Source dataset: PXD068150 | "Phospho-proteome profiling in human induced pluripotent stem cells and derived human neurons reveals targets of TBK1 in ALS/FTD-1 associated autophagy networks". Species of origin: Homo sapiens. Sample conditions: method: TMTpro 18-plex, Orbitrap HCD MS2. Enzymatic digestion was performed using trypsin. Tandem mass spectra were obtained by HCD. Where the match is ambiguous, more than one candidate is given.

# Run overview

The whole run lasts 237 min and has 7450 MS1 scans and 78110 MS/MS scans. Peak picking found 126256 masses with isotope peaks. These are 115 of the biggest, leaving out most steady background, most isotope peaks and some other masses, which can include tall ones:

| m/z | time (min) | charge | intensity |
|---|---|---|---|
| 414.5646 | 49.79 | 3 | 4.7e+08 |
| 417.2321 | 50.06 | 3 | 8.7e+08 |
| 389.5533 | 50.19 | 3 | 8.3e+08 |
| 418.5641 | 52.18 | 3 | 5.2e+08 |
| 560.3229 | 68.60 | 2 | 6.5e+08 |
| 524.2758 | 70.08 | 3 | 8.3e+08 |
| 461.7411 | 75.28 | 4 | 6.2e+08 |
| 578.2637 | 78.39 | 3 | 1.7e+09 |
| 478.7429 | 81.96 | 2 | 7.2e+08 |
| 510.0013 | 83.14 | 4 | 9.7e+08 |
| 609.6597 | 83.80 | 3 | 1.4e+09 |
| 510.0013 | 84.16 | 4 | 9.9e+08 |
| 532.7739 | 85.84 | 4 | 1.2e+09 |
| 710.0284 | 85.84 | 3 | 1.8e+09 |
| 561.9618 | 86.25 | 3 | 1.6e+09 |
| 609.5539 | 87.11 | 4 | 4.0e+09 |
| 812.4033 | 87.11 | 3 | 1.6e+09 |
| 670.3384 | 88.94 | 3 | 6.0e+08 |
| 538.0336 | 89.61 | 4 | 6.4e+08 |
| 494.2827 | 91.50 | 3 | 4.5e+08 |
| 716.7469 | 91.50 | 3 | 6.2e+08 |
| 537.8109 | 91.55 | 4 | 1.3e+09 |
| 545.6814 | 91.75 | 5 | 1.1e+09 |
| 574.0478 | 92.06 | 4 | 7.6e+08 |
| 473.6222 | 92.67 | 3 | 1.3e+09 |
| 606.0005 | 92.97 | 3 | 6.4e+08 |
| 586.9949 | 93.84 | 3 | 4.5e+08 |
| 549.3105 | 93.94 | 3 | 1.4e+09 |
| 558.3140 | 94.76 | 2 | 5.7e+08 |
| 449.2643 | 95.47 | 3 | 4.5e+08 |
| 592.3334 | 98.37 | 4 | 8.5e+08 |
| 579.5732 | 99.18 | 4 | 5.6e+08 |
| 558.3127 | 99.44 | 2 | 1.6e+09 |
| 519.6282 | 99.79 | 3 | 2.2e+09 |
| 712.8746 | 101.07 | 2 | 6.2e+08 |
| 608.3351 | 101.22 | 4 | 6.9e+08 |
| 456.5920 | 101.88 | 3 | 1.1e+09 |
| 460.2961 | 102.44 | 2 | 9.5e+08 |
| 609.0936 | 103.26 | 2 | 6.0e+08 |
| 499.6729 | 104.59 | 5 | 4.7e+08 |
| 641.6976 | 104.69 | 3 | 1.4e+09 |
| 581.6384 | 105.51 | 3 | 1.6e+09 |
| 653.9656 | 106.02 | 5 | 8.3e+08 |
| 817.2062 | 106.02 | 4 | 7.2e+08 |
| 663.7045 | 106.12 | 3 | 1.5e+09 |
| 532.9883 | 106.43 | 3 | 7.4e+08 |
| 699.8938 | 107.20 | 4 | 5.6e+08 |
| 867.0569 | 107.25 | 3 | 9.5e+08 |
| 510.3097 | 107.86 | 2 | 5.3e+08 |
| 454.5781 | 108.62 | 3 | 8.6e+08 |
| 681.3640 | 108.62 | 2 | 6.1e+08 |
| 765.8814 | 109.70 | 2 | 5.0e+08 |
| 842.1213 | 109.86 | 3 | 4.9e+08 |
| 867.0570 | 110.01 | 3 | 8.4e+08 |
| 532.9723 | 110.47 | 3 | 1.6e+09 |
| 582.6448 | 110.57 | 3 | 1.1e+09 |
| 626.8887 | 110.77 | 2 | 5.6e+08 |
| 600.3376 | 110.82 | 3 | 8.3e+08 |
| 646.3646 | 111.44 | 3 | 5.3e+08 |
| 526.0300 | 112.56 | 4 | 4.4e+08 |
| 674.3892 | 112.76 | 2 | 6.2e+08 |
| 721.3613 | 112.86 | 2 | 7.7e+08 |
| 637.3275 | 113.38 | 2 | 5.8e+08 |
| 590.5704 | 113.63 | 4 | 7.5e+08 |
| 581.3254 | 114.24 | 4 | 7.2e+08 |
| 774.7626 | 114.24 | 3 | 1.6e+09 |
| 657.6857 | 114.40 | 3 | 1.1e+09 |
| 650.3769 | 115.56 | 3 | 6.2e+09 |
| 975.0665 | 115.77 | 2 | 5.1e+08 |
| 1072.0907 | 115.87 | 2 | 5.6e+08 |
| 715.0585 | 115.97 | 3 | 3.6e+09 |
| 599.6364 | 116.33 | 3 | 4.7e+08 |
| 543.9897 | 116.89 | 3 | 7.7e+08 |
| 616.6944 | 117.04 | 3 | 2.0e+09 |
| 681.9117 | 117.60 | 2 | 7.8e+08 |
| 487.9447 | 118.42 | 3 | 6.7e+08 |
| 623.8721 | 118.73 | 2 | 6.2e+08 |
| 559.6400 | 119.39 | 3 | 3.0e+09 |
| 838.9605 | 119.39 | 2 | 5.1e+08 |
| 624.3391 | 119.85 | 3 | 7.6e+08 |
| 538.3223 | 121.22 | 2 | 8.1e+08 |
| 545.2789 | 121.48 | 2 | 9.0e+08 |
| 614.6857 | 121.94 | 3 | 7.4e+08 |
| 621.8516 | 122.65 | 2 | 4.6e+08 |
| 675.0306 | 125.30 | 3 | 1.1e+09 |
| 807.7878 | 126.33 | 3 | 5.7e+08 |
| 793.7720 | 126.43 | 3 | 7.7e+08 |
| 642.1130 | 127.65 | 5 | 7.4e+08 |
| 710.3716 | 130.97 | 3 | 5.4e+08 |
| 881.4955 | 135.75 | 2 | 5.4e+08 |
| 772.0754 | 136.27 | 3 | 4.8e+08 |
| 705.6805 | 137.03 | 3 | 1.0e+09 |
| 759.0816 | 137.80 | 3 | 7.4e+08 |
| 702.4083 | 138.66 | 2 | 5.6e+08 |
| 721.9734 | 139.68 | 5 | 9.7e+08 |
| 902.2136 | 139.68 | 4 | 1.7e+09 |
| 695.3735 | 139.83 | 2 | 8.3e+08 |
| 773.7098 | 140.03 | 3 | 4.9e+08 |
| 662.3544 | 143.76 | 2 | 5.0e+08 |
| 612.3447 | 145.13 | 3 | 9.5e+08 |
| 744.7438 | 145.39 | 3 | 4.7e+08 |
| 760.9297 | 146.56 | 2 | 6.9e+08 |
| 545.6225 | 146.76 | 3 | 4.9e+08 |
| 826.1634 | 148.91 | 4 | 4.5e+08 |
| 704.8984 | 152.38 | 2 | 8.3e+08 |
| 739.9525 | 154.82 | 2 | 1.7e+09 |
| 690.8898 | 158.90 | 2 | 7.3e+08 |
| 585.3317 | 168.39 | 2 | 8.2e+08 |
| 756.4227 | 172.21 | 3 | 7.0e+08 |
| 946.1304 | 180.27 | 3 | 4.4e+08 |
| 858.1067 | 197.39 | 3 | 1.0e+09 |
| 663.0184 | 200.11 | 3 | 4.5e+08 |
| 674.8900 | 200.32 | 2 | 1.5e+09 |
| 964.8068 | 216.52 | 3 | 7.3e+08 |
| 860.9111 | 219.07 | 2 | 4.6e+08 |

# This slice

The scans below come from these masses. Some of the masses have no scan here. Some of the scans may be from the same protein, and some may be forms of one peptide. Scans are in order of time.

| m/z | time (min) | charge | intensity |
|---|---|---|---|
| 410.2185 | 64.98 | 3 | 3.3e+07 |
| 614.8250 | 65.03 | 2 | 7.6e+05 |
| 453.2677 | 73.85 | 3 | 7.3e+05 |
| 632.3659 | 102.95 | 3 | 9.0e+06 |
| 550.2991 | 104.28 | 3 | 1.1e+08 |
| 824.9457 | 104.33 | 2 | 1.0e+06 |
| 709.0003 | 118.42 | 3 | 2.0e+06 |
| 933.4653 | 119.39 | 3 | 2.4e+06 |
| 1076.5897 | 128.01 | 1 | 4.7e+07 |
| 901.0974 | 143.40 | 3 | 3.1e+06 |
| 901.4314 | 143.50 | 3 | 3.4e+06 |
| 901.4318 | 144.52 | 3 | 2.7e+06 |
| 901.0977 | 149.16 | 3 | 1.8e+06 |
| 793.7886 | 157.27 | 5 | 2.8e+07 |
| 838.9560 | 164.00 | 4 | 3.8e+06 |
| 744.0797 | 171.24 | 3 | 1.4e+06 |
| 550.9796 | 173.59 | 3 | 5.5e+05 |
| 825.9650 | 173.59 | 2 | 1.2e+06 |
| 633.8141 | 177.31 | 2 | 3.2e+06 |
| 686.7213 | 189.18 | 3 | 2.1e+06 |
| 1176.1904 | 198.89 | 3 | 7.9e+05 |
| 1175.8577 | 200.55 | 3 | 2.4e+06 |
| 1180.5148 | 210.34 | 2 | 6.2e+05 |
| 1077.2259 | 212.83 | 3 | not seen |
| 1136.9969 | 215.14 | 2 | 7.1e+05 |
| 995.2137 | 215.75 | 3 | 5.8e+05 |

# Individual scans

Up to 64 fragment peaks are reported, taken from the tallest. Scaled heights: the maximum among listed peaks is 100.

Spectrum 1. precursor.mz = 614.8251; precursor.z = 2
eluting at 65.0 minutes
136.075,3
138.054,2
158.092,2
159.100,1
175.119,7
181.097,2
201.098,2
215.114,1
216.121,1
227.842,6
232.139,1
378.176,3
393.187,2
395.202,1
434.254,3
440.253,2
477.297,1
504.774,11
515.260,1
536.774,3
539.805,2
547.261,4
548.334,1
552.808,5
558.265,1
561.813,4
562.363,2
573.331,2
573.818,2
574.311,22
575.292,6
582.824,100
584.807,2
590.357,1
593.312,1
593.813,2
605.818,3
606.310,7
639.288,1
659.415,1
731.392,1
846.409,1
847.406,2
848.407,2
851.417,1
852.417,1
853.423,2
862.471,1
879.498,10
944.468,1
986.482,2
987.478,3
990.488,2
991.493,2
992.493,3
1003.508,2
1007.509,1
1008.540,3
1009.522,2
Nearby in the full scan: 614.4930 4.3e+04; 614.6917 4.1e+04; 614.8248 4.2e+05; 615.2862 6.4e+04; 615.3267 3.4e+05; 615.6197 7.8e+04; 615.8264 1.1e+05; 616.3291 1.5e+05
Peaks accounted for: 582.824 -> precursor-CH4SO++, 175.119 -> y_1, 606.310 -> precursor-NH3++, 575.292 -> y_5-CH4SO, 605.818 -> precursor-H2O++, 136.075 -> imm. Y, 434.254 -> b_1, 378.176 -> y_3-NH3, 573.331 -> b_2-NH3, 158.092 -> y_1-NH3, 562.363 -> a_2, 395.202 -> y_3, 659.415 -> a_3, 731.392 -> y_6-CH4SO, 590.357 -> b_2, 639.288 -> y_5, 215.114 -> y_2-NH3, 232.139 -> y_2
Sequence: [TMTpro]-ERPM[Oxidation]YGR (prob. 0.90)
From: Emerin (EMD, P50402)

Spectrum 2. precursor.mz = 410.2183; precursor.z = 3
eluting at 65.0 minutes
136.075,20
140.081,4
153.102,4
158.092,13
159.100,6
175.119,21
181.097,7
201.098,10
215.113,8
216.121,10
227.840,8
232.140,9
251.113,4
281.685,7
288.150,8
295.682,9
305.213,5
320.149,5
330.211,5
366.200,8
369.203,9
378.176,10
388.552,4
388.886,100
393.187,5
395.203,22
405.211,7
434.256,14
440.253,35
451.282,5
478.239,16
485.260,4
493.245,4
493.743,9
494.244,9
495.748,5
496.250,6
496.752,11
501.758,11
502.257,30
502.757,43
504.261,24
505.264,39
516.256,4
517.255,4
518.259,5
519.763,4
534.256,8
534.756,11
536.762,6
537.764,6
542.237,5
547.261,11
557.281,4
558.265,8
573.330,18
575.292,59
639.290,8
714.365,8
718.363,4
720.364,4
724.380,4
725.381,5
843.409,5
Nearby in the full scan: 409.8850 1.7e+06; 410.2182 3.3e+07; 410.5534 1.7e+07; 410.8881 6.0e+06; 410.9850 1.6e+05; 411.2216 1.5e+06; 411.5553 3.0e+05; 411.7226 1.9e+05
The same neutral mass as scan 1, at another charge and at about the same time. Shared peaks include scan 1's b_1, y_1, y_2, y_3 and y_5.
Peaks accounted for: 388.886 -> precursor-CH4SO+++, 575.292 -> y_5-CH4SO, 395.203 -> y_3, 175.119 -> y_1, 136.075 -> imm. Y, 573.330 -> b_2-NH3, 478.239 -> y_4-CH4SO, 434.256 -> b_1, 158.092 -> y_1-NH3, 378.176 -> y_3-NH3, 295.682 -> b_2++, 232.140 -> y_2, 288.150 -> y_5-CH4SO++, 215.113 -> y_2-NH3, 639.290 -> y_5, 305.213 -> intact tag, 320.149 -> y_5++, 542.237 -> y_4
Sequence: [TMTpro]-ERPM[Oxidation]YGR (prob. 0.99)
From: Emerin (EMD, P50402)

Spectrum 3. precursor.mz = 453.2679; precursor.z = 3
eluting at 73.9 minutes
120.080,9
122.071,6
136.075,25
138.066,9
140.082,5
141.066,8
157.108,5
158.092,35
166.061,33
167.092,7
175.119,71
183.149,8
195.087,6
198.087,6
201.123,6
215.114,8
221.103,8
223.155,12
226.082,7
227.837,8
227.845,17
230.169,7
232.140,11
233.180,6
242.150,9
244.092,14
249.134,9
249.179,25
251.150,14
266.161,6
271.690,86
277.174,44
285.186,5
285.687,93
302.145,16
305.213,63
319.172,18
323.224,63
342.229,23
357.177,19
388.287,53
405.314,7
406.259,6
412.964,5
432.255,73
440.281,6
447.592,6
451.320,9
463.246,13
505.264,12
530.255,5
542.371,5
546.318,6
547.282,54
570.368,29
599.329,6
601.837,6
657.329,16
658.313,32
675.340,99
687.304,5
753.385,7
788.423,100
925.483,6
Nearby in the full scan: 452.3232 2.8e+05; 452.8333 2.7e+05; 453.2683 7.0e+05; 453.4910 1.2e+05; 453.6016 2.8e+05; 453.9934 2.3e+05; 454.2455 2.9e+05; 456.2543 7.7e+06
Peaks accounted for: 788.423 -> y_7, 675.340 -> y_6, 285.687 -> b_2++, 432.255 -> y_4, 175.119 -> y_1, 305.213 -> intact tag, 547.282 -> y_5, 277.174 -> b_2-NH3++, 158.092 -> y_1-NH3, 658.313 -> y_6-NH3, 570.368 -> b_2, 342.229 -> b_3++, 357.177 -> int(LQD), 319.172 -> y_3, 657.329 -> y_6-H2O, 302.145 -> y_3-NH3, 244.092 -> int(QD), 251.150 -> int(HL), 463.246 -> y_8++, 223.155 -> int(HL-CO), 232.140 -> y_2, 242.150 -> int(LQ), 215.114 -> y_2-NH3, 405.314 -> a_1, 925.483 -> y_8, 201.123 -> int(LS), 406.259 -> b_4++, 447.592 -> precursor-NH3+++, 542.371 -> a_2, 157.108 -> y_1-H2O, 530.255 -> y_5-NH3
Sequence: [TMTpro]-KHLQDLSGR (prob. 0.85); or K[TMTpro]HLQDLSGR (prob. 0.10)
Localization is not certain.
From: Alpha-2-macroglobulin receptor-associated protein (LRPAP1, P30533)

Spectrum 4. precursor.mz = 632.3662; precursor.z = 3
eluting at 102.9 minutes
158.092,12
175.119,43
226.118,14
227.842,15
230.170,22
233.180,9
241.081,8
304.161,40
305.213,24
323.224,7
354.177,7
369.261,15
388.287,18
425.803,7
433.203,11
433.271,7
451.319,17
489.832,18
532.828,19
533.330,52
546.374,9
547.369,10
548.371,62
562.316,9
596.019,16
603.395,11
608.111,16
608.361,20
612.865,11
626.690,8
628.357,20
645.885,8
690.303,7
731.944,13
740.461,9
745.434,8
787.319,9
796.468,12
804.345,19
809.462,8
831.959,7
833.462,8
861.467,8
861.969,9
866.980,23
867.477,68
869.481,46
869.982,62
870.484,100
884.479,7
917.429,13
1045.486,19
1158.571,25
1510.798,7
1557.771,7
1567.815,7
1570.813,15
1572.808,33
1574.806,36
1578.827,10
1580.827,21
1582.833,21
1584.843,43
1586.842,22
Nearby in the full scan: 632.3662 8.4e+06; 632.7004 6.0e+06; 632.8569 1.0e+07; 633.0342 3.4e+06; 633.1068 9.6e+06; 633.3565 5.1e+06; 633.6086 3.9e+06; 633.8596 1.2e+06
Peaks accounted for: 175.119 -> y_1, 304.161 -> y_2, 1158.571 -> y_9, 305.213 -> intact tag, 1045.486 -> y_8, 804.345 -> y_6, 489.832 -> b_3++, 369.261 -> b_1++, 731.944 -> b_7++, 917.429 -> y_7, 796.468 -> b_8++, 158.092 -> y_1-NH3, 433.203 -> y_3, 603.395 -> b_5++, 546.374 -> b_4++, 787.319 -> y_6-NH3, 626.690 -> precursor-NH3+++, 425.803 -> b_2++, 690.303 -> y_5
Sequence: [TMTpro]-K[TMTpro]IQINQEEER (prob. 0.99)
From: RNA-binding protein 34 (RBM34, P42696)

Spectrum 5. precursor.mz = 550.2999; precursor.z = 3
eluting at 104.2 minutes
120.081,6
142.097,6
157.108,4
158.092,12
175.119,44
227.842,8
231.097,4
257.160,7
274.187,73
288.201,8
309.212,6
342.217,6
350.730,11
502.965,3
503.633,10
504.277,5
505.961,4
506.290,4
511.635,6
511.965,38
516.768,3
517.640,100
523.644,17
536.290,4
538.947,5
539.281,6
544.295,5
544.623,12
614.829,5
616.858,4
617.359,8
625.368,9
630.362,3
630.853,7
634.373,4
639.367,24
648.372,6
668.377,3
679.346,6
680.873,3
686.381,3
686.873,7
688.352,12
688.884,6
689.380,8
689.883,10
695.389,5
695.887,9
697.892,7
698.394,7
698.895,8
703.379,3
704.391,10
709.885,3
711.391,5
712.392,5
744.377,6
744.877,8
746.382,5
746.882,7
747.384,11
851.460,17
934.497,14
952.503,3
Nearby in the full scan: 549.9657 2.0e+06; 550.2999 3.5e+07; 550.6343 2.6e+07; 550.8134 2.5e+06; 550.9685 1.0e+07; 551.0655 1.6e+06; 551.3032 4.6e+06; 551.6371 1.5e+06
Peaks accounted for: 517.640 -> precursor-H3PO4+++, 274.187 -> y_2, 175.119 -> y_1, 639.367 -> b_8-H3PO4++, 851.460 -> y_7, 934.497 -> y_8-H3PO4, 688.352 -> b_8++, 158.092 -> y_1-NH3, 544.623 -> precursor-NH3+++, 350.730 -> b_3-H3PO4++, 704.391 -> y_6, 617.359 -> y_5, 257.160 -> y_2-NH3, 120.081 -> imm. F, 309.212 -> b_2++, 679.346 -> b_8-H2O++, 504.277 -> y_4, 614.829 -> b_7-H2O++, 544.295 -> precursor-H2O+++, 157.108 -> y_1-H2O, 231.097 -> int(TE), 686.381 -> y_6-H2O, 516.768 -> b_5++
Sequence: [TMTpro]-RRT[Phospho]FSLTEVR (prob. 0.99)
From: Chromosome-associated kinesin KIF4A (KIF4A, O95239)

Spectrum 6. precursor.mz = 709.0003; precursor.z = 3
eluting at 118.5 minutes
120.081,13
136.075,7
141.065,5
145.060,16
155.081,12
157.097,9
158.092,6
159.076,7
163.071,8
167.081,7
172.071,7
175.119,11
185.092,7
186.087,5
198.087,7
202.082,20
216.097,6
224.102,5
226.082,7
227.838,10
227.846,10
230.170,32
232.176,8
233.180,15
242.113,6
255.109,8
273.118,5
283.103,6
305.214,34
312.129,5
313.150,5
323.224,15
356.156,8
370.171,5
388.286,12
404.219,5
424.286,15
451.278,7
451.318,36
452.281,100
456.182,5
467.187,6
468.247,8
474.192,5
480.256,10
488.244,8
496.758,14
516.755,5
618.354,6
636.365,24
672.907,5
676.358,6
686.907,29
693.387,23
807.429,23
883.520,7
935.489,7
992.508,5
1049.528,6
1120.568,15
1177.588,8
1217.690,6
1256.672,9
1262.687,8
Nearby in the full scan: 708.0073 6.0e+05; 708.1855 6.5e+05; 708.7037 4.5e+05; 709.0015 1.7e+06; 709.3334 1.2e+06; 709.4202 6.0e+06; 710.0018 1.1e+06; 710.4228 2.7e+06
Peaks accounted for: no ion series assigned
Sequence: unassigned

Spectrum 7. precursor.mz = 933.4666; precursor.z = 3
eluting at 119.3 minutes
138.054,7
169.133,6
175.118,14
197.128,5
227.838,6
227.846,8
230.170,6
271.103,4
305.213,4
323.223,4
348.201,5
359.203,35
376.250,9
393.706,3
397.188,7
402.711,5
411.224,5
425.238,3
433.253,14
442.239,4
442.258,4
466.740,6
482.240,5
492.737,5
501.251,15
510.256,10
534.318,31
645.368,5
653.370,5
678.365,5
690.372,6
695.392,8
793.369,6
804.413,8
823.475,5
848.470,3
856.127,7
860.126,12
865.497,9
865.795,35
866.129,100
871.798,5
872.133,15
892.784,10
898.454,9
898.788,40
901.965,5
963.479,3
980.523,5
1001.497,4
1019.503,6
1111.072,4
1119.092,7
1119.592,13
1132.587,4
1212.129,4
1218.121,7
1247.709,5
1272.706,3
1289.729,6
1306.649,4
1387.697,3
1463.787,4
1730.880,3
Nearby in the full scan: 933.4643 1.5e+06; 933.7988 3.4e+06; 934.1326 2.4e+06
Peaks accounted for: no ion series assigned
Sequence: no peptide assigned

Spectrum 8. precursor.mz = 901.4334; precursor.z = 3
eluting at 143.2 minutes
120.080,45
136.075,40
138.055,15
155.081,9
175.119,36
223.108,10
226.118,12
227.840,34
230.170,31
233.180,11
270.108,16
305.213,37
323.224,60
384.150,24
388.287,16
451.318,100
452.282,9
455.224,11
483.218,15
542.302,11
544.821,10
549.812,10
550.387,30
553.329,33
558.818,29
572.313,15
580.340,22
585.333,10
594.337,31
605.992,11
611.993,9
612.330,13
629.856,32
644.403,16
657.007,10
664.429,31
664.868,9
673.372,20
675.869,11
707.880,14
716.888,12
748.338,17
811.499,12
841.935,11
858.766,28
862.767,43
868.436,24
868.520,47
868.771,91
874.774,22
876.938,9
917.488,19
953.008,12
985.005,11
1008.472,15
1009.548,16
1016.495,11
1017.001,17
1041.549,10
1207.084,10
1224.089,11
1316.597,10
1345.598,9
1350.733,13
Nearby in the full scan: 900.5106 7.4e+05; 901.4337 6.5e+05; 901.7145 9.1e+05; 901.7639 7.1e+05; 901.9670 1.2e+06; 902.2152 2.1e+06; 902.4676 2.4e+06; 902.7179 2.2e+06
Peaks accounted for: 868.771 -> precursor-H3PO4+++ 13C, 120.080 -> imm. F, 136.075 -> imm. Y, 305.213 -> intact tag, 175.119 -> y_1, 629.856 -> b_10++, 594.337 -> b_9++, 558.818 -> b_8++, 868.436 -> precursor-H3PO4+++, 673.372 -> b_11++, 1017.001 -> b_17++ 13C, 644.403 -> b_3-NH3, 572.313 -> y_5-H3PO4, 1008.472 -> y_9-H3PO4, 707.880 -> b_12-H2O++, 716.888 -> b_12++, 1016.495 -> b_17++, 841.935 -> b_14++, 549.812 -> b_8-H2O++, 585.333 -> b_9-H2O++, 1345.598 -> y_12-H3PO4
Sequence: [TMTpro]-RLSPPSSSAASSYSFSDLNS[Phospho]TR as its M+1 isotope (prob. 0.50); or [TMTpro]-RLSPPSSSAASSYSFSDLNST[Phospho]R as its M+1 isotope (prob. 0.40)
Localization is not certain.
From: Emerin (EMD, P50402)

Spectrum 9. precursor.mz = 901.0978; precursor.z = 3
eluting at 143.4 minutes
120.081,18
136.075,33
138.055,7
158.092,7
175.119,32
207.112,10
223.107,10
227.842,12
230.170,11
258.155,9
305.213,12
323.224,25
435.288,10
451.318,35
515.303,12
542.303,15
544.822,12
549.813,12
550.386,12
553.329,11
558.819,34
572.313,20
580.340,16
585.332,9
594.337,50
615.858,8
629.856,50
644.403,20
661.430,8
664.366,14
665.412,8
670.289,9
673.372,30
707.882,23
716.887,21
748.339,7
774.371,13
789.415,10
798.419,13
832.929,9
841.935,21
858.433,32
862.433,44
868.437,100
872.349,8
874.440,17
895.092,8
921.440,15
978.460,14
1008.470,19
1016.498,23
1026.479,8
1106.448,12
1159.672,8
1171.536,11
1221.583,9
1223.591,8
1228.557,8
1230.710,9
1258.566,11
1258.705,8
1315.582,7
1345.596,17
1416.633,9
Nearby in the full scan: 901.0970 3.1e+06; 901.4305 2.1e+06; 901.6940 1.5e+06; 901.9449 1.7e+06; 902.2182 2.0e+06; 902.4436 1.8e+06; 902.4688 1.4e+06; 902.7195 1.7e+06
Peaks accounted for: 868.437 -> precursor-H3PO4+++, 629.856 -> b_10++, 594.337 -> b_9++, 558.819 -> b_8++, 136.075 -> imm. Y, 175.119 -> y_1, 673.372 -> b_11++, 707.882 -> b_12-H2O++, 1016.498 -> b_17++, 841.935 -> b_14++, 716.887 -> b_12++, 644.403 -> b_3-NH3, 572.313 -> y_5-H3PO4, 1008.470 -> y_9-H3PO4, 120.081 -> imm. F, 1345.596 -> y_12-H3PO4, 921.440 -> y_8-H3PO4, 664.366 -> b_11-H2O++, 798.419 -> b_13++, 774.371 -> y_7-H3PO4, 305.213 -> intact tag, 549.813 -> b_8-H2O++, 1106.448 -> y_9, 515.303 -> b_7++, 1171.536 -> y_10-H3PO4, 1258.566 -> y_11-H3PO4, 789.415 -> b_13-H2O++, 832.929 -> b_14-H2O++, 1230.710 -> a_10, 1416.633 -> y_13-H3PO4, 258.155 -> y_2-H3PO4, 670.289 -> y_5, 585.332 -> b_9-H2O++, 661.430 -> b_3, 1258.705 -> b_10, 895.092 -> precursor-H2O+++, 872.349 -> y_7, 158.092 -> y_1-NH3
Sequence: [TMTpro]-RLSPPSSSAASSYSFSDLNST[Phospho]R (prob. 0.80); or [TMTpro]-RLSPPSSSAASSYSFSDLNS[Phospho]TR (prob. 0.20)
Localization is not certain.
From: Emerin (EMD, P50402)

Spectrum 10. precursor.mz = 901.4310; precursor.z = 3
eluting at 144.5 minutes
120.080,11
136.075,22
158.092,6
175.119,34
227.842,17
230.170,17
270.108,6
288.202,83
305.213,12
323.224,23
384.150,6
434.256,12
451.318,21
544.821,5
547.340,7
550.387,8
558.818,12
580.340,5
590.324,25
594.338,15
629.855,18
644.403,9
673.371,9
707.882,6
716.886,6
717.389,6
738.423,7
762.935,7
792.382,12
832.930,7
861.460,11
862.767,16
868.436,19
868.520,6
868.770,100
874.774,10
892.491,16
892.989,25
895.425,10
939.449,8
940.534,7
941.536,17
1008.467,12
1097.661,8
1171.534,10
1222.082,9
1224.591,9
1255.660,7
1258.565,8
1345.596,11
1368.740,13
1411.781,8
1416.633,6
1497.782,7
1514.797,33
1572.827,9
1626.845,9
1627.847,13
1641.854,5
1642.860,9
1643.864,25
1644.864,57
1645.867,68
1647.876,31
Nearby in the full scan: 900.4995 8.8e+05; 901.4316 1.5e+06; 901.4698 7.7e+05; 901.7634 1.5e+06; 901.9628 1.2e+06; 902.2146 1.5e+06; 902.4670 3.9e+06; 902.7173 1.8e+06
Peaks accounted for: 868.770 -> precursor-H3PO4+++ 13C, 175.119 -> y_1, 590.324 -> y_5, 136.075 -> imm. Y, 868.436 -> precursor-H3PO4+++, 629.855 -> b_10++, 594.338 -> b_9++, 792.382 -> y_7, 558.818 -> b_8++, 1008.467 -> y_9-H3PO4, 305.213 -> intact tag, 1345.596 -> y_12-H3PO4, 120.080 -> imm. F, 895.425 -> precursor-NH3+++, 1171.534 -> y_10-H3PO4, 673.371 -> b_11++, 644.403 -> b_3-NH3, 939.449 -> y_8, 1258.565 -> y_11-H3PO4, 832.930 -> b_14-H3PO4++, 158.092 -> y_1-NH3, 717.389 -> b_12++ 13C, 1416.633 -> y_13-H3PO4, 716.886 -> b_12++, 707.882 -> b_12-H2O++
Sequence: [TMTpro]-RLSPPSSSAASSYS[Phospho]FSDLNSTR as its M+1 isotope (prob. 0.85)
From: Emerin (EMD, P50402)

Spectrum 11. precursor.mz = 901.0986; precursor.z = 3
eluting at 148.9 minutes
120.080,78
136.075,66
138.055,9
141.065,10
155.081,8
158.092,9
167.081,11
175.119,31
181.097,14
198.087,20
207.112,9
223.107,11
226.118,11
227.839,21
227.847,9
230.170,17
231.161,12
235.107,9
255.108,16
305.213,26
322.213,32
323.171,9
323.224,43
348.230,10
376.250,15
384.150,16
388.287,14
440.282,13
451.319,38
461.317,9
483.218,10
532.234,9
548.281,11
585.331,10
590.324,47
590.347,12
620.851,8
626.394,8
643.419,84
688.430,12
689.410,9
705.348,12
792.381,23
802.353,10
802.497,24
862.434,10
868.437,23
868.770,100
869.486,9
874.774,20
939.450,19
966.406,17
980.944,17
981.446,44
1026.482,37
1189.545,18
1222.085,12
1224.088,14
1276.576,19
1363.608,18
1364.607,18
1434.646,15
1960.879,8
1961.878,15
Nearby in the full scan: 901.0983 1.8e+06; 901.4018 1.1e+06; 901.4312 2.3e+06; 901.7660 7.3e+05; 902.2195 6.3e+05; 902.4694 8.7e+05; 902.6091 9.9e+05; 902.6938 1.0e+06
Peaks accounted for: 643.419 -> b_3-H3PO4, 120.080 -> imm. F, 136.075 -> imm. Y, 590.324 -> y_5, 1026.482 -> y_9, 322.213 -> b_3-H3PO4++, 175.119 -> y_1, 305.213 -> intact tag, 868.437 -> precursor-H3PO4+++, 792.381 -> y_7, 1276.576 -> y_11, 939.450 -> y_8, 1189.545 -> y_10, 1364.607 -> y_12 13C, 1363.608 -> y_12, 980.944 -> y_19++, 1434.646 -> y_13, 1961.878 -> y_19 13C, 705.348 -> y_6, 231.161 -> b_1++, 585.331 -> b_9-H3PO4++, 207.112 -> int(SF-CO), 158.092 -> y_1-NH3, 461.317 -> b_1, 235.107 -> int(SF), 620.851 -> b_10-H3PO4++, 1960.879 -> y_19
Sequence: [TMTpro]-RLS[Phospho]PPSSSAASSYSFSDLNSTR (prob. 0.99)
From: Emerin (EMD, P50402)

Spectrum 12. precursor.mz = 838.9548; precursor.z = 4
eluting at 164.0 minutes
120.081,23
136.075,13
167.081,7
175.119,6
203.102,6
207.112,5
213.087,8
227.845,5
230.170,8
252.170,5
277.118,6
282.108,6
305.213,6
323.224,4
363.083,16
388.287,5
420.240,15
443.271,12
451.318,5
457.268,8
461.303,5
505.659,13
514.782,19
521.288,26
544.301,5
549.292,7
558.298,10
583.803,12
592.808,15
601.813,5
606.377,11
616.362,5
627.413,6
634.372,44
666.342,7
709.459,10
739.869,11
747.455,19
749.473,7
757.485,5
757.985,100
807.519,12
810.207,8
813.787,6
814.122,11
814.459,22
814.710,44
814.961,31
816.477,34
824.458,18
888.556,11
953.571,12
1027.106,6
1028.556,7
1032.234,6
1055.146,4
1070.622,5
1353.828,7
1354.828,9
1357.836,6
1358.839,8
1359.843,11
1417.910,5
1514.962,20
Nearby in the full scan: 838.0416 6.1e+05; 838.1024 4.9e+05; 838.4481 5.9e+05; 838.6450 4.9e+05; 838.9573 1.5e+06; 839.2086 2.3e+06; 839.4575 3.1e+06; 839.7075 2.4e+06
Peaks accounted for: 757.985 -> y_8++, 634.372 -> b_3, 814.710 -> precursor-H3PO4++++ 13C, 816.477 -> b_5-H3PO4, 814.961 -> precursor-H3PO4++++ 13C2, 521.288 -> b_2, 120.081 -> imm. F, 814.459 -> precursor-H3PO4++++, 1514.962 -> y_8, 747.455 -> b_4, 420.240 -> b_1, 136.075 -> imm. Y, 505.659 -> y_8+++, 953.571 -> y_11++, 807.519 -> y_9++, 814.122 -> y_16+++ 13C, 888.556 -> y_5, 606.377 -> a_3, 709.459 -> y_7++, 213.087 -> int(PD), 749.473 -> y_8-NH3++, 1028.556 -> b_7-H3PO4, 1027.106 -> y_12++, 305.213 -> intact tag, 277.118 -> int(FE), 813.787 -> y_16+++, 627.413 -> int(PPK[TMTpro]), 175.119 -> y_1, 1070.622 -> y_13++, 1417.910 -> y_7, 616.362 -> b_3-H2O
Sequence: [TMTpro]-DTLLS[Phospho]PDSSFEYVPPK[TMTpro]PK[TMTpro]PSR (prob. 0.99)
From: Chromosome-associated kinesin KIF4A (KIF4A, O95239)

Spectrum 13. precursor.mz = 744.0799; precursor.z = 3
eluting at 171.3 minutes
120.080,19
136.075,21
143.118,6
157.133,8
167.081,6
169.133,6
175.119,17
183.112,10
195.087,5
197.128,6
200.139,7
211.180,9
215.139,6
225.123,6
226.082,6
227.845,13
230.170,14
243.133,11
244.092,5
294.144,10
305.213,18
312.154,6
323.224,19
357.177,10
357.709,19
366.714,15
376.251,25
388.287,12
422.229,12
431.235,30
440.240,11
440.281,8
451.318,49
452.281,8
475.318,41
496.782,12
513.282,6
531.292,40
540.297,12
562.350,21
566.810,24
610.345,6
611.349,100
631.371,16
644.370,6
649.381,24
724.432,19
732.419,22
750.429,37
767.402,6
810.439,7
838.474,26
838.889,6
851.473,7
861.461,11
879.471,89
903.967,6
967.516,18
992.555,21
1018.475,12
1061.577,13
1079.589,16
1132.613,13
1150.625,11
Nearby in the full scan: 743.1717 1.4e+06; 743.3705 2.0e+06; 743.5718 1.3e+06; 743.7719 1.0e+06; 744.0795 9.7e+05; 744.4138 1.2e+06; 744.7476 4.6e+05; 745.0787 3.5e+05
Peaks accounted for: 611.349 -> y_2, 879.471 -> b_6, 451.318 -> y_1, 475.318 -> b_2, 750.429 -> b_5, 838.474 -> y_4, 376.251 -> b_1, 649.381 -> b_4, 732.419 -> b_5-H2O, 562.350 -> b_3, 992.555 -> b_7, 724.432 -> y_3, 305.213 -> intact tag, 967.516 -> y_5, 631.371 -> b_4-H2O, 1079.589 -> b_8, 1061.577 -> b_8-H2O, 1132.613 -> b_9-H2O, 243.133 -> int(EL), 1150.625 -> b_9, 861.461 -> b_6-H2O, 357.177 -> int(LEN), 851.473 -> a_6, 215.139 -> int(EL-CO), 225.123 -> int(EL-H2O), 226.082 -> int(EN-H2O), 244.092 -> int(EN)
Sequence: [TMTpro]-AVSSTELSALENIC[Carbamidomethyl]K[TMTpro] (prob. 0.99)
From: Threonine--tRNA ligase 2, cytoplasmic (TARS3, A2RTX5)

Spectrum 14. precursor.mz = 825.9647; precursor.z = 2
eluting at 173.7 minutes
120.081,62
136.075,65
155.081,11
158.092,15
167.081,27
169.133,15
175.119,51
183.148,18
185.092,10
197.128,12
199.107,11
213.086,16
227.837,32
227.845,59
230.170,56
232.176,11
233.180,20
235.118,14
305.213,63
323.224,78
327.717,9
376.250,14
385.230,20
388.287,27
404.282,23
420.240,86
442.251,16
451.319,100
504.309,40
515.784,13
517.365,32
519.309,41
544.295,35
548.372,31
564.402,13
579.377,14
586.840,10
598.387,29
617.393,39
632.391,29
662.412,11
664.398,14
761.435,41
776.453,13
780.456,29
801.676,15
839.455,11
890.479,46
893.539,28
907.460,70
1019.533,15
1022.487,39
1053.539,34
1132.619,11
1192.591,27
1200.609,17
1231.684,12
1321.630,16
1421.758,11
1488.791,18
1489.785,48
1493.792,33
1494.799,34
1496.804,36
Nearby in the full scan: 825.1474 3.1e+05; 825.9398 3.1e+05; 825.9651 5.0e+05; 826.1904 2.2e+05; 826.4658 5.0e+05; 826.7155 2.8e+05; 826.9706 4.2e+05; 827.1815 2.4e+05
Peaks accounted for: 451.319 -> y_1, 420.240 -> b_1, 136.075 -> imm. Y, 305.213 -> intact tag, 120.081 -> imm. F, 890.479 -> b_5, 761.435 -> b_4, 519.309 -> b_2, 1053.539 -> b_6, 632.391 -> b_3, 598.387 -> y_2, 1200.609 -> b_7, 1019.533 -> y_5, 1231.684 -> y_7, 1132.619 -> y_6
Sequence: [TMTpro]-DVIEEYFK[TMTpro] (prob. 0.99)
From: Small ribosomal subunit protein eS12 (RPS12, P25398)

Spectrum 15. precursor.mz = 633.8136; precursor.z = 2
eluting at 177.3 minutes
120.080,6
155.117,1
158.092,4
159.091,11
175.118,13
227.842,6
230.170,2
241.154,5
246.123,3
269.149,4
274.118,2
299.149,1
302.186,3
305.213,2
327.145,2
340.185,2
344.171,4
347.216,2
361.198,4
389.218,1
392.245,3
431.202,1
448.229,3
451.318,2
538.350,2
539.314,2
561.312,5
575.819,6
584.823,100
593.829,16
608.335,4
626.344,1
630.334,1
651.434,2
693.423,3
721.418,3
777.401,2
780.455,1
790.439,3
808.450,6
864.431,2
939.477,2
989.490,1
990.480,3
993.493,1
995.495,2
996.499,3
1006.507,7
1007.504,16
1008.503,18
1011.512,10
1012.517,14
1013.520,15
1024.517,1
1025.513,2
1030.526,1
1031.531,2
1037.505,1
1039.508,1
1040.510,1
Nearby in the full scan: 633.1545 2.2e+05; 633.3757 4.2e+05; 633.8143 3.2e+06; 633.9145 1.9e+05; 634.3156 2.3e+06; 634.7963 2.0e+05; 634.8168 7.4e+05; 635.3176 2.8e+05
Peaks accounted for: 584.823 -> precursor-H3PO4++, 175.118 -> y_1, 159.091 -> imm. W, 120.080 -> imm. F, 808.450 -> b_5-H3PO4, 561.312 -> y_4, 608.335 -> b_3-H3PO4, 158.092 -> y_1-NH3, 361.198 -> y_2, 344.171 -> y_2-NH3, 721.418 -> b_4-H3PO4, 448.229 -> y_3, 246.123 -> int(SW-CO), 392.245 -> b_1, 274.118 -> int(SW), 305.213 -> intact tag, 777.401 -> y_6-H3PO4, 539.314 -> b_2, 431.202 -> y_3-NH3, 630.334 -> y_5-H3PO4
Sequence: [TMTpro]-SFS[Phospho]LSWR (prob. 0.95)
From: Ral GTPase-activating protein subunit alpha-2 (RALGAPA2, Q2PPJ7)

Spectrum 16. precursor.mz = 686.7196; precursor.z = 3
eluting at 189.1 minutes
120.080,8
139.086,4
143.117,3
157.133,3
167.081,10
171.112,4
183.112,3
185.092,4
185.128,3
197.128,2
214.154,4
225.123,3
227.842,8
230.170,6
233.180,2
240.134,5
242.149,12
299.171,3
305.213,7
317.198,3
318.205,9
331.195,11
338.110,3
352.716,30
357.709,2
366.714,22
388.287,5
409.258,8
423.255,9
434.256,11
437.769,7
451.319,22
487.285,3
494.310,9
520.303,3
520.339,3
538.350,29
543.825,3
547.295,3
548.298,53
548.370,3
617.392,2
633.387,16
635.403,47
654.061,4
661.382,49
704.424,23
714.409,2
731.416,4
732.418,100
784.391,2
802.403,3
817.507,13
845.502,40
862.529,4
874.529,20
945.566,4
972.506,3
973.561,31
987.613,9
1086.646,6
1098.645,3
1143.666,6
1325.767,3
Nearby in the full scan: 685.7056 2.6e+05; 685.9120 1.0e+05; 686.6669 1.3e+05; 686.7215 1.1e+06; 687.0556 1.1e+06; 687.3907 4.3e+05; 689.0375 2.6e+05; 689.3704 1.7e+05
Peaks accounted for: 732.418 -> b_4, 548.298 -> b_2, 661.382 -> b_3, 635.403 -> y_3, 845.502 -> b_5, 973.561 -> b_6, 352.716 -> y_4-H3PO4++, 538.350 -> y_2, 704.424 -> y_4-H3PO4, 451.319 -> y_1, 874.529 -> y_6-H3PO4, 633.387 -> a_3, 817.507 -> y_5-H3PO4, 242.149 -> int(LQ), 434.256 -> b_1, 167.081 -> int(PS-H2O), 987.613 -> y_7-H3PO4, 318.205 -> y_3++, 494.310 -> y_7-H3PO4++, 409.258 -> y_5-H3PO4++, 305.213 -> intact tag, 437.769 -> y_6-H3PO4++, 1143.666 -> b_8, 1086.646 -> b_7, 945.566 -> a_6, 654.061 -> precursor-H3PO4+++, 185.092 -> int(PS), 214.154 -> int(LQ-CO), 171.112 -> int(LG), 520.339 -> y_2-H2O, 143.117 -> int(LG-CO), 299.171 -> int(NIA), 185.128 -> int(IA), 972.506 -> y_6, 157.133 -> int(IA-CO), 338.110 -> int(GLS[Phospho]), 802.403 -> y_4, 520.303 -> a_2, 1325.767 -> b_10-H3PO4, 714.409 -> b_4-H2O, 617.392 -> y_3-H2O, 784.391 -> y_4-H2O
Sequence: [TMTpro]-ENIALQLGLS[Phospho]PSK[TMTpro] (prob. 0.99)
From: Suppressor of cytokine signaling 5 (SOCS5, O75159)

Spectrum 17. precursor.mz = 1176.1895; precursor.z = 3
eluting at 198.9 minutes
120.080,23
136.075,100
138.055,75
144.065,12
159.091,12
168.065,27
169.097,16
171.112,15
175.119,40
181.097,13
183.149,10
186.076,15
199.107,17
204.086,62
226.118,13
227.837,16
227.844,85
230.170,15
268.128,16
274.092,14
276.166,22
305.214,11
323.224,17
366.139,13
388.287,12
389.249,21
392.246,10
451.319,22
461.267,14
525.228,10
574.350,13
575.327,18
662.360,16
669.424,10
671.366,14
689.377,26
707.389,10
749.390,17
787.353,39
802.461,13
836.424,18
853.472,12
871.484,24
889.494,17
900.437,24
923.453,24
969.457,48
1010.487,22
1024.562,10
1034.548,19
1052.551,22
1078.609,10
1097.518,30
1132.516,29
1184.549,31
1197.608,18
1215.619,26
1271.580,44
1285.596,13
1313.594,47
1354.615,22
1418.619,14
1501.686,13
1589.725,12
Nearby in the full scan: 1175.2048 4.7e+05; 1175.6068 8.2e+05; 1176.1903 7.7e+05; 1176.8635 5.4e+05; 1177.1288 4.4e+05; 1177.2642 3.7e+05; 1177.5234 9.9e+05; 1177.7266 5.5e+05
Peaks accounted for: 136.075 -> imm. Y, 969.457 -> b_6-H2O, 1313.594 -> b_8, 1271.580 -> y_12, 175.119 -> y_1, 787.353 -> b_4, 1184.549 -> y_11, 1097.518 -> y_10, 1132.516 -> b_7-H2O, 689.377 -> b_4-H3PO4, 1215.619 -> b_8-H3PO4, 923.453 -> y_8, 900.437 -> b_5, 120.080 -> imm. F, 1052.551 -> b_7-H3PO4, 276.166 -> y_2, 1010.487 -> y_9, 1354.615 -> y_13-CH4SO, 389.249 -> y_3, 575.327 -> y_4, 836.424 -> y_7, 749.390 -> y_6, 889.494 -> b_6-H3PO4, 199.107 -> int(PT), 662.360 -> y_5, 171.112 -> int(PT-CO), 1418.619 -> y_13, 461.267 -> b_2-H3PO4, 1501.686 -> y_14-CH4SO, 1285.596 -> a_8, 802.461 -> b_5-H3PO4, 574.350 -> b_3-H3PO4, 181.097 -> int(PT-H2O), 159.091 -> imm. W, 305.214 -> intact tag, 525.228 -> int(YYPT), 392.246 -> b_1
Sequence: [TMTpro]-SS[Phospho]LDLSYYPTSSSTSFM[Oxidation]SSSSSSSSWLTR as its M+1 isotope (prob. 0.98)
From: Emerin (EMD, P50402)

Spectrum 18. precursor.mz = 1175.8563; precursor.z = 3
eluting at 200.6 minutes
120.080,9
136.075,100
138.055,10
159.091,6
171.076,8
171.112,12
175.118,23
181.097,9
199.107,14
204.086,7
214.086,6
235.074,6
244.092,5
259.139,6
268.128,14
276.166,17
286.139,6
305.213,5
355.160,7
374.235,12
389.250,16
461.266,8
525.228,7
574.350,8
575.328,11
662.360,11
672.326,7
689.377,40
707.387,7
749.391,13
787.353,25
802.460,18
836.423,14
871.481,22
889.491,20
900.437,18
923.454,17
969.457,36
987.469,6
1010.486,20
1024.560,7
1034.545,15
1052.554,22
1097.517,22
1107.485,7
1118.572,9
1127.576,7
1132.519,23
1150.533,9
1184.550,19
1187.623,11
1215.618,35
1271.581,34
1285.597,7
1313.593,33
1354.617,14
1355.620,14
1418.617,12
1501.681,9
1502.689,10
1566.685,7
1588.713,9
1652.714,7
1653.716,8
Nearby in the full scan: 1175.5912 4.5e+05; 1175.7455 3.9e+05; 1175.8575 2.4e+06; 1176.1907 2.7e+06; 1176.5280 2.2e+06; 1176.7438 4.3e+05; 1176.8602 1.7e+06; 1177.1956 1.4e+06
Peaks accounted for: 136.075 -> imm. Y, 689.377 -> b_4-H3PO4, 969.457 -> b_6-H2O, 1215.618 -> b_8-H3PO4, 1271.581 -> y_12, 1313.593 -> b_8, 787.353 -> b_4, 1132.519 -> b_7-H2O, 175.118 -> y_1, 1052.554 -> b_7-H3PO4, 1097.517 -> y_10, 1010.486 -> y_9, 889.491 -> b_6-H3PO4, 1184.550 -> y_11, 802.460 -> b_5-H3PO4, 900.437 -> b_5, 923.454 -> y_8, 276.166 -> y_2, 389.250 -> y_3, 268.128 -> int(PTS-H2O), 836.423 -> y_7, 1355.620 -> y_13-CH4SO 13C, 199.107 -> int(PT), 1354.617 -> y_13-CH4SO, 749.391 -> y_6, 171.112 -> int(PT-CO), 1418.617 -> y_13, 575.328 -> y_4, 662.360 -> y_5, 1502.689 -> y_14-CH4SO 13C, 181.097 -> int(PT-H2O), 1588.713 -> y_15-CH4SO, 1150.533 -> b_7, 1501.681 -> y_14-CH4SO, 120.080 -> imm. F, 461.266 -> b_2-H3PO4, 1653.716 -> y_15 13C, 574.350 -> b_3-H3PO4, 1285.597 -> a_8, 672.326 -> b_3, 525.228 -> int(YYPT), 1652.714 -> y_15, 159.091 -> imm. W, 235.074 -> int(M[Oxidation]S), 286.139 -> int(PTS), 259.139 -> y_2-NH3, 987.469 -> b_6, 305.213 -> intact tag
Sequence: [TMTpro]-S[Phospho]SLDLSYYPTSSSTSFM[Oxidation]SSSSSSSSWLTR (prob. 0.55); or [TMTpro]-SS[Phospho]LDLSYYPTSSSTSFM[Oxidation]SSSSSSSSWLTR (prob. 0.45)
Localization is not certain.
From: Emerin (EMD, P50402)

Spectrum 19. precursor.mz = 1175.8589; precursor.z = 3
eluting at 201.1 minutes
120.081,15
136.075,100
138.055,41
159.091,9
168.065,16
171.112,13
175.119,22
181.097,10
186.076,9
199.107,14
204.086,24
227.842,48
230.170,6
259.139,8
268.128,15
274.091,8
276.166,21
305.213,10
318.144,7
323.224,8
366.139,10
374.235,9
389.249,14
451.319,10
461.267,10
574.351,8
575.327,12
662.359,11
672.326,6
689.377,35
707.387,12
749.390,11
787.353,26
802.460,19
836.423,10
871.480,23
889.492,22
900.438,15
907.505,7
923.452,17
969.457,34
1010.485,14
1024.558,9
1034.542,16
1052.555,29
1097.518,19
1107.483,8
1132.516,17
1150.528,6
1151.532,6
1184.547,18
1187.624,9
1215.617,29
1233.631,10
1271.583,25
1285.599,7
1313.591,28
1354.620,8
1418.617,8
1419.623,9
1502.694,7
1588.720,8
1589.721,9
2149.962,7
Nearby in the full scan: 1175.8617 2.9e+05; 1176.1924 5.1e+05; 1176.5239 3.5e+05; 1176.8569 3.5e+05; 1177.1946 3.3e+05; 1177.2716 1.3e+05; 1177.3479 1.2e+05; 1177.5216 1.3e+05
Peaks accounted for: 136.075 -> imm. Y, 689.377 -> b_4-H3PO4, 969.457 -> b_6-H2O, 1052.555 -> b_7-H3PO4, 1215.617 -> b_8-H3PO4, 1313.591 -> b_8, 787.353 -> b_4, 1271.583 -> y_12, 889.492 -> b_6-H3PO4, 175.119 -> y_1, 276.166 -> y_2, 802.460 -> b_5-H3PO4, 1097.518 -> y_10, 1184.547 -> y_11, 923.452 -> y_8, 1132.516 -> b_7-H2O, 900.438 -> b_5, 120.081 -> imm. F, 389.249 -> y_3, 1010.485 -> y_9, 199.107 -> int(PT), 171.112 -> int(PT-CO), 575.327 -> y_4, 662.359 -> y_5, 749.390 -> y_6, 836.423 -> y_7, 181.097 -> int(PT-H2O), 305.213 -> intact tag, 461.267 -> b_2-H3PO4, 1419.623 -> y_13 13C, 159.091 -> imm. W, 1589.721 -> y_15-CH4SO 13C, 1354.620 -> y_13-CH4SO, 574.351 -> b_3-H3PO4, 1588.720 -> y_15-CH4SO, 259.139 -> y_2-NH3, 1418.617 -> y_13, 1285.599 -> a_8, 672.326 -> b_3, 1151.532 -> b_7 13C, 1150.528 -> b_7
Sequence: [TMTpro]-S[Phospho]SLDLSYYPTSSSTSFM[Oxidation]SSSSSSSSWLTR (prob. 0.50); or [TMTpro]-SS[Phospho]LDLSYYPTSSSTSFM[Oxidation]SSSSSSSSWLTR (prob. 0.45)
Localization is not certain.
From: Emerin (EMD, P50402)

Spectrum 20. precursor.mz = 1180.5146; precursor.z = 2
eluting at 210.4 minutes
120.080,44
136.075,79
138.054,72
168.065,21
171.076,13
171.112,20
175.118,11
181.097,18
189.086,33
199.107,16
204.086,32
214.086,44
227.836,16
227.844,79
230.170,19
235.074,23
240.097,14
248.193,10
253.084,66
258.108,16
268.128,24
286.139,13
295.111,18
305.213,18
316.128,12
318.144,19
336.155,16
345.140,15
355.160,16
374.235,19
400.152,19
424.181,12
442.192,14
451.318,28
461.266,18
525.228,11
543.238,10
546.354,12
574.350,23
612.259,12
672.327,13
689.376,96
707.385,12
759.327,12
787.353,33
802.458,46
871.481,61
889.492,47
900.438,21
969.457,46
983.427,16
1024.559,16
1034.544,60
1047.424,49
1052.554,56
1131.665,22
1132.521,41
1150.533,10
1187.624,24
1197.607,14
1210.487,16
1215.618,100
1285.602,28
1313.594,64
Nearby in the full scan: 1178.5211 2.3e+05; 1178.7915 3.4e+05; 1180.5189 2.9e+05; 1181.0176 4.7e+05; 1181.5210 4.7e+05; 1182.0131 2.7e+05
Peaks accounted for: 1215.618 -> b_8-H3PO4, 689.376 -> b_4-H3PO4, 136.075 -> imm. Y, 253.084 -> y_2, 1313.594 -> b_8, 1052.554 -> b_7-H3PO4, 1047.424 -> y_10, 889.492 -> b_6-H3PO4, 802.458 -> b_5-H3PO4, 969.457 -> b_6-H2O, 120.080 -> imm. F, 1132.521 -> b_7-H2O, 189.086 -> y_2-CH4SO, 787.353 -> b_4, 1285.602 -> a_8, 268.128 -> int(PTS-H2O), 574.350 -> b_3-H3PO4, 235.074 -> y_2-H2O, 900.438 -> b_5, 171.112 -> int(PT-CO), 400.152 -> y_3, 181.097 -> int(PT-H2O), 295.111 -> int(FM[Oxidation]), 305.213 -> intact tag, 461.266 -> b_2-H3PO4, 199.107 -> int(PT), 1210.487 -> y_11, 336.155 -> y_3-CH4SO, 983.427 -> y_10-CH4SO, 672.327 -> b_3, 286.139 -> int(PTS), 1150.533 -> b_7
Sequence: [TMTpro]-S[Phospho]SLDLSYYPTSSSTSFM[Oxidation]S (prob. 0.55); or [TMTpro]-SS[Phospho]LDLSYYPTSSSTSFM[Oxidation]S (prob. 0.40)
Localization is not certain.
From: Emerin (EMD, P50402)

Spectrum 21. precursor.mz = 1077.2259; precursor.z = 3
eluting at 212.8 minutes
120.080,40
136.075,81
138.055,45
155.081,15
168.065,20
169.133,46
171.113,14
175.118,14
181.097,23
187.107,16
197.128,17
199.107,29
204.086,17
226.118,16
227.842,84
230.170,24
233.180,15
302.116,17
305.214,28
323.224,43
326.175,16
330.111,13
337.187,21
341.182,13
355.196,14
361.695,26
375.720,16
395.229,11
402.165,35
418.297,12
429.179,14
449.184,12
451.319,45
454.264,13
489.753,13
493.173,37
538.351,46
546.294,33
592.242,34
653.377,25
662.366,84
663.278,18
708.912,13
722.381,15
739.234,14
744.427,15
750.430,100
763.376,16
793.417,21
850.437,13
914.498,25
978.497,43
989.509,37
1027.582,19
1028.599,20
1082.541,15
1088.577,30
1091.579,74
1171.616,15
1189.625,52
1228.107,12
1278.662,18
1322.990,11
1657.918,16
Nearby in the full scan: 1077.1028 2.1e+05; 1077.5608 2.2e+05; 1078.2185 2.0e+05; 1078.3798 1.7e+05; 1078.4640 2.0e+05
Peaks accounted for: 750.430 -> y_4, 662.366 -> b_3, 1189.625 -> b_8, 538.351 -> y_2, 451.319 -> y_1, 120.080 -> imm. F, 989.509 -> b_6, 1088.577 -> b_7, 305.214 -> intact tag, 653.377 -> y_3, 1278.662 -> y_9, 375.720 -> y_4++, 1082.541 -> y_7, 1171.616 -> b_8-H2O, 355.196 -> int(VTPG), 418.297 -> b_1
Sequence: [TMTpro]-LEDPTEVTPGLSFFNPVC[Carbamidomethyl]ATPN[Deamidated]SK[TMTpro] (prob. 0.90)
From: Chromosome-associated kinesin KIF4A (KIF4A, O95239) (or a close relative)

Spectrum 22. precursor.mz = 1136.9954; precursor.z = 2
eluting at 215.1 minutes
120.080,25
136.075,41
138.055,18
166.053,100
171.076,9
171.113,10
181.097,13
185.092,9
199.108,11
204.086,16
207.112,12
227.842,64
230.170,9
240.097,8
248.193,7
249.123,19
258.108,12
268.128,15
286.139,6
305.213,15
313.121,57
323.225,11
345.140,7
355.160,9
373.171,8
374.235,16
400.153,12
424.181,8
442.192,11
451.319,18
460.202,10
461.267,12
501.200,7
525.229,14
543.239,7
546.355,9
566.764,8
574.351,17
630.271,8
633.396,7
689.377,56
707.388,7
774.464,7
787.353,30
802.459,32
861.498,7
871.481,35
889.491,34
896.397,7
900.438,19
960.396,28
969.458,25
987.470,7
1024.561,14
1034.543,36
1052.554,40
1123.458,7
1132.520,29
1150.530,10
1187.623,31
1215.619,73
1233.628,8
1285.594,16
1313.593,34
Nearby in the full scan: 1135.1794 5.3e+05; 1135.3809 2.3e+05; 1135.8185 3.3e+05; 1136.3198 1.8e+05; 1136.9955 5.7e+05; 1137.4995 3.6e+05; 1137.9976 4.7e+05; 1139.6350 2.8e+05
Peaks accounted for: 166.053 -> y_1, 1215.619 -> b_8-H3PO4, 313.121 -> y_2, 689.377 -> b_4-H3PO4, 136.075 -> imm. Y, 1052.554 -> b_7-H3PO4, 889.491 -> b_6-H3PO4, 1313.593 -> b_8, 802.459 -> b_5-H3PO4, 787.353 -> b_4, 1132.520 -> b_7-H2O, 960.396 -> y_9, 120.080 -> imm. F, 969.458 -> b_6-H2O, 900.438 -> b_5, 249.123 -> y_2-CH4SO, 574.351 -> b_3-H3PO4, 1285.594 -> a_8, 268.128 -> int(PTS-H2O), 305.213 -> intact tag, 525.229 -> int(YYPT), 181.097 -> int(PT-H2O), 461.267 -> b_2-H3PO4, 400.153 -> y_3, 199.108 -> int(PT), 1150.530 -> b_7, 171.113 -> int(PT-CO), 460.202 -> int(PTSSS), 373.171 -> int(PTSS), 987.470 -> b_6, 501.200 -> y_4, 1123.458 -> y_10, 896.397 -> y_9-CH4SO, 286.139 -> int(PTS)
Sequence: [TMTpro]-S[Phospho]SLDLSYYPTSSSTSFM[Oxidation] (prob. 0.75); or [TMTpro]-SS[Phospho]LDLSYYPTSSSTSFM[Oxidation] (prob. 0.20)
Localization is not certain.
From: Emerin (EMD, P50402)

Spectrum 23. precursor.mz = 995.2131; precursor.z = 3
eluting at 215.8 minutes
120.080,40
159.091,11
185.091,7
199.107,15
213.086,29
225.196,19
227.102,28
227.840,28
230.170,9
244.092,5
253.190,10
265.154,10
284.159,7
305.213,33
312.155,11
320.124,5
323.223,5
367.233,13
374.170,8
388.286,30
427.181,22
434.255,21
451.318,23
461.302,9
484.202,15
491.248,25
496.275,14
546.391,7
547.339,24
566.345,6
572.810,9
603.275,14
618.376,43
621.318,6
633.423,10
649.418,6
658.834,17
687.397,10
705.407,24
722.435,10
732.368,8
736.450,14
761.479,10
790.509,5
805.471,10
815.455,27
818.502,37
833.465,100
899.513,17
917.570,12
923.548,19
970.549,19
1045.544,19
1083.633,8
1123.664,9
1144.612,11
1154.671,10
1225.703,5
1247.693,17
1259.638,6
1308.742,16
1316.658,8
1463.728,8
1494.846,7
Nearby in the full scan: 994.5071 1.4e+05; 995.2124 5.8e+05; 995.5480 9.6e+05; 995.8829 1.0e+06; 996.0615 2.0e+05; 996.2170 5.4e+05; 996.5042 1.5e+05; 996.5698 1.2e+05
Peaks accounted for: 833.465 -> b_5, 618.376 -> b_3, 120.080 -> imm. F, 305.213 -> intact tag, 213.086 -> int(PD), 227.102 -> int(PE), 815.455 -> b_5-H2O, 491.248 -> y_4, 705.407 -> b_4, 547.339 -> b_2, 427.181 -> int(PDVD), 434.255 -> b_1, 923.548 -> y_5, 1045.544 -> b_7, 1308.742 -> y_10, 484.202 -> int(PDVDG), 199.107 -> int(PE-CO), 1144.612 -> b_8, 312.155 -> int(PDV), 805.471 -> a_5, 633.423 -> int(SLK[TMTpro]), 687.397 -> b_4-H2O, 265.154 -> y_2, 1123.664 -> y_7, 1316.658 -> b_10, 374.170 -> int(PEF), 1463.728 -> b_11, 185.091 -> int(PD-CO), 546.391 -> int(LK[TMTpro]), 1259.638 -> b_9, 320.124 -> int(DGF)
Sequence: [TMTpro]-ELASQPDVDGFLVGGASLK[TMTpro]PEFV (prob. 0.99)
From: Triosephosphate isomerase (TPI1, P60174)

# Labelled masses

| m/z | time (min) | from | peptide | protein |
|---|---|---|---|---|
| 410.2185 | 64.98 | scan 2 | [TMTpro]-ERPM[Oxidation]YGR | EMD |
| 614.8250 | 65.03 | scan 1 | [TMTpro]-ERPM[Oxidation]YGR | EMD |
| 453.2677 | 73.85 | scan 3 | [TMTpro]-KHLQDLSGR (site uncertain) | LRPAP1 |
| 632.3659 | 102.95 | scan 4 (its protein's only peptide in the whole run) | [TMTpro]-K[TMTpro]IQINQEEER | RBM34 (rests on one peptide) |
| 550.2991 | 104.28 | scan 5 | [TMTpro]-RRT[Phospho]FSLTEVR | KIF4A |
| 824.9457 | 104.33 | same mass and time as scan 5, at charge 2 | [TMTpro]-RRT[Phospho]FSLTEVR | KIF4A |
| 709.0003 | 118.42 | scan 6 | unassigned | - |
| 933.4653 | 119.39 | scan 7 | unassigned | - |
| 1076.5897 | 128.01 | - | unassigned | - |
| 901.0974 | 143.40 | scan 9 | [TMTpro]-RLSPPSSSAASSYSFSDLNST[Phospho]R (site uncertain) | EMD |
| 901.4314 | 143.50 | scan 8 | [TMTpro]-RLSPPSSSAASSYSFSDLNS[Phospho]TR as its M+1 isotope (site uncertain) | EMD |
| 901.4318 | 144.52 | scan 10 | [TMTpro]-RLSPPSSSAASSYS[Phospho]FSDLNSTR as its M+1 isotope | EMD |
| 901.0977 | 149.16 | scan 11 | [TMTpro]-RLS[Phospho]PPSSSAASSYSFSDLNSTR | EMD |
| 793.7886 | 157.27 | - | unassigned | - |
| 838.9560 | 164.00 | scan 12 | [TMTpro]-DTLLS[Phospho]PDSSFEYVPPK[TMTpro]PK[TMTpro]PSR | KIF4A |
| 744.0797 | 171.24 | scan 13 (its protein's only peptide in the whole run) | [TMTpro]-AVSSTELSALENIC[Carbamidomethyl]K[TMTpro] | TARS3 (rests on one peptide) |
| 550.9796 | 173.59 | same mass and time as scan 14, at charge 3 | [TMTpro]-DVIEEYFK[TMTpro] | RPS12 |
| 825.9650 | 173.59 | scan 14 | [TMTpro]-DVIEEYFK[TMTpro] | RPS12 |
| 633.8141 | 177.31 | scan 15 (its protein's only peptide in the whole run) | [TMTpro]-SFS[Phospho]LSWR | RALGAPA2 (rests on one peptide) |
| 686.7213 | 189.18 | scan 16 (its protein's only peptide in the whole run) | [TMTpro]-ENIALQLGLS[Phospho]PSK[TMTpro] | SOCS5 (rests on one peptide) |
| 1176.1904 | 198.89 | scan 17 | [TMTpro]-SS[Phospho]LDLSYYPTSSSTSFM[Oxidation]SSSSSSSSWLTR as its M+1 isotope | EMD |
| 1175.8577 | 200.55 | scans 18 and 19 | [TMTpro]-S[Phospho]SLDLSYYPTSSSTSFM[Oxidation]SSSSSSSSWLTR (site uncertain) | EMD |
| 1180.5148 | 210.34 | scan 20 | [TMTpro]-S[Phospho]SLDLSYYPTSSSTSFM[Oxidation]S (site uncertain) | EMD |
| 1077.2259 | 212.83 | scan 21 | [TMTpro]-LEDPTEVTPGLSFFNPVC[Carbamidomethyl]ATPN[Deamidated]SK[TMTpro] | KIF4A (or a close relative) |
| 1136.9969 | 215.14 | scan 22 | [TMTpro]-S[Phospho]SLDLSYYPTSSSTSFM[Oxidation] (site uncertain) | EMD |
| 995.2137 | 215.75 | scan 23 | [TMTpro]-ELASQPDVDGFLVGGASLK[TMTpro]PEFV | TPI1 |

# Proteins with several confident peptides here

- Scans 1, 2, 8, 9, 10, 11, 17, 18, 19, 20 and 22: 5 peptides of Emerin (EMD, P50402). These scans cover residues 47-68, 151-157 and 175-203 of its 254 residues.
- Scans 5, 12 and 21: 3 peptides of Chromosome-associated kinesin KIF4A (KIF4A, O95239). These scans cover residues 797-806, 1009-1029 and 1142-1165 of its 1232 residues. 1 of the peptides could also come from a close relative.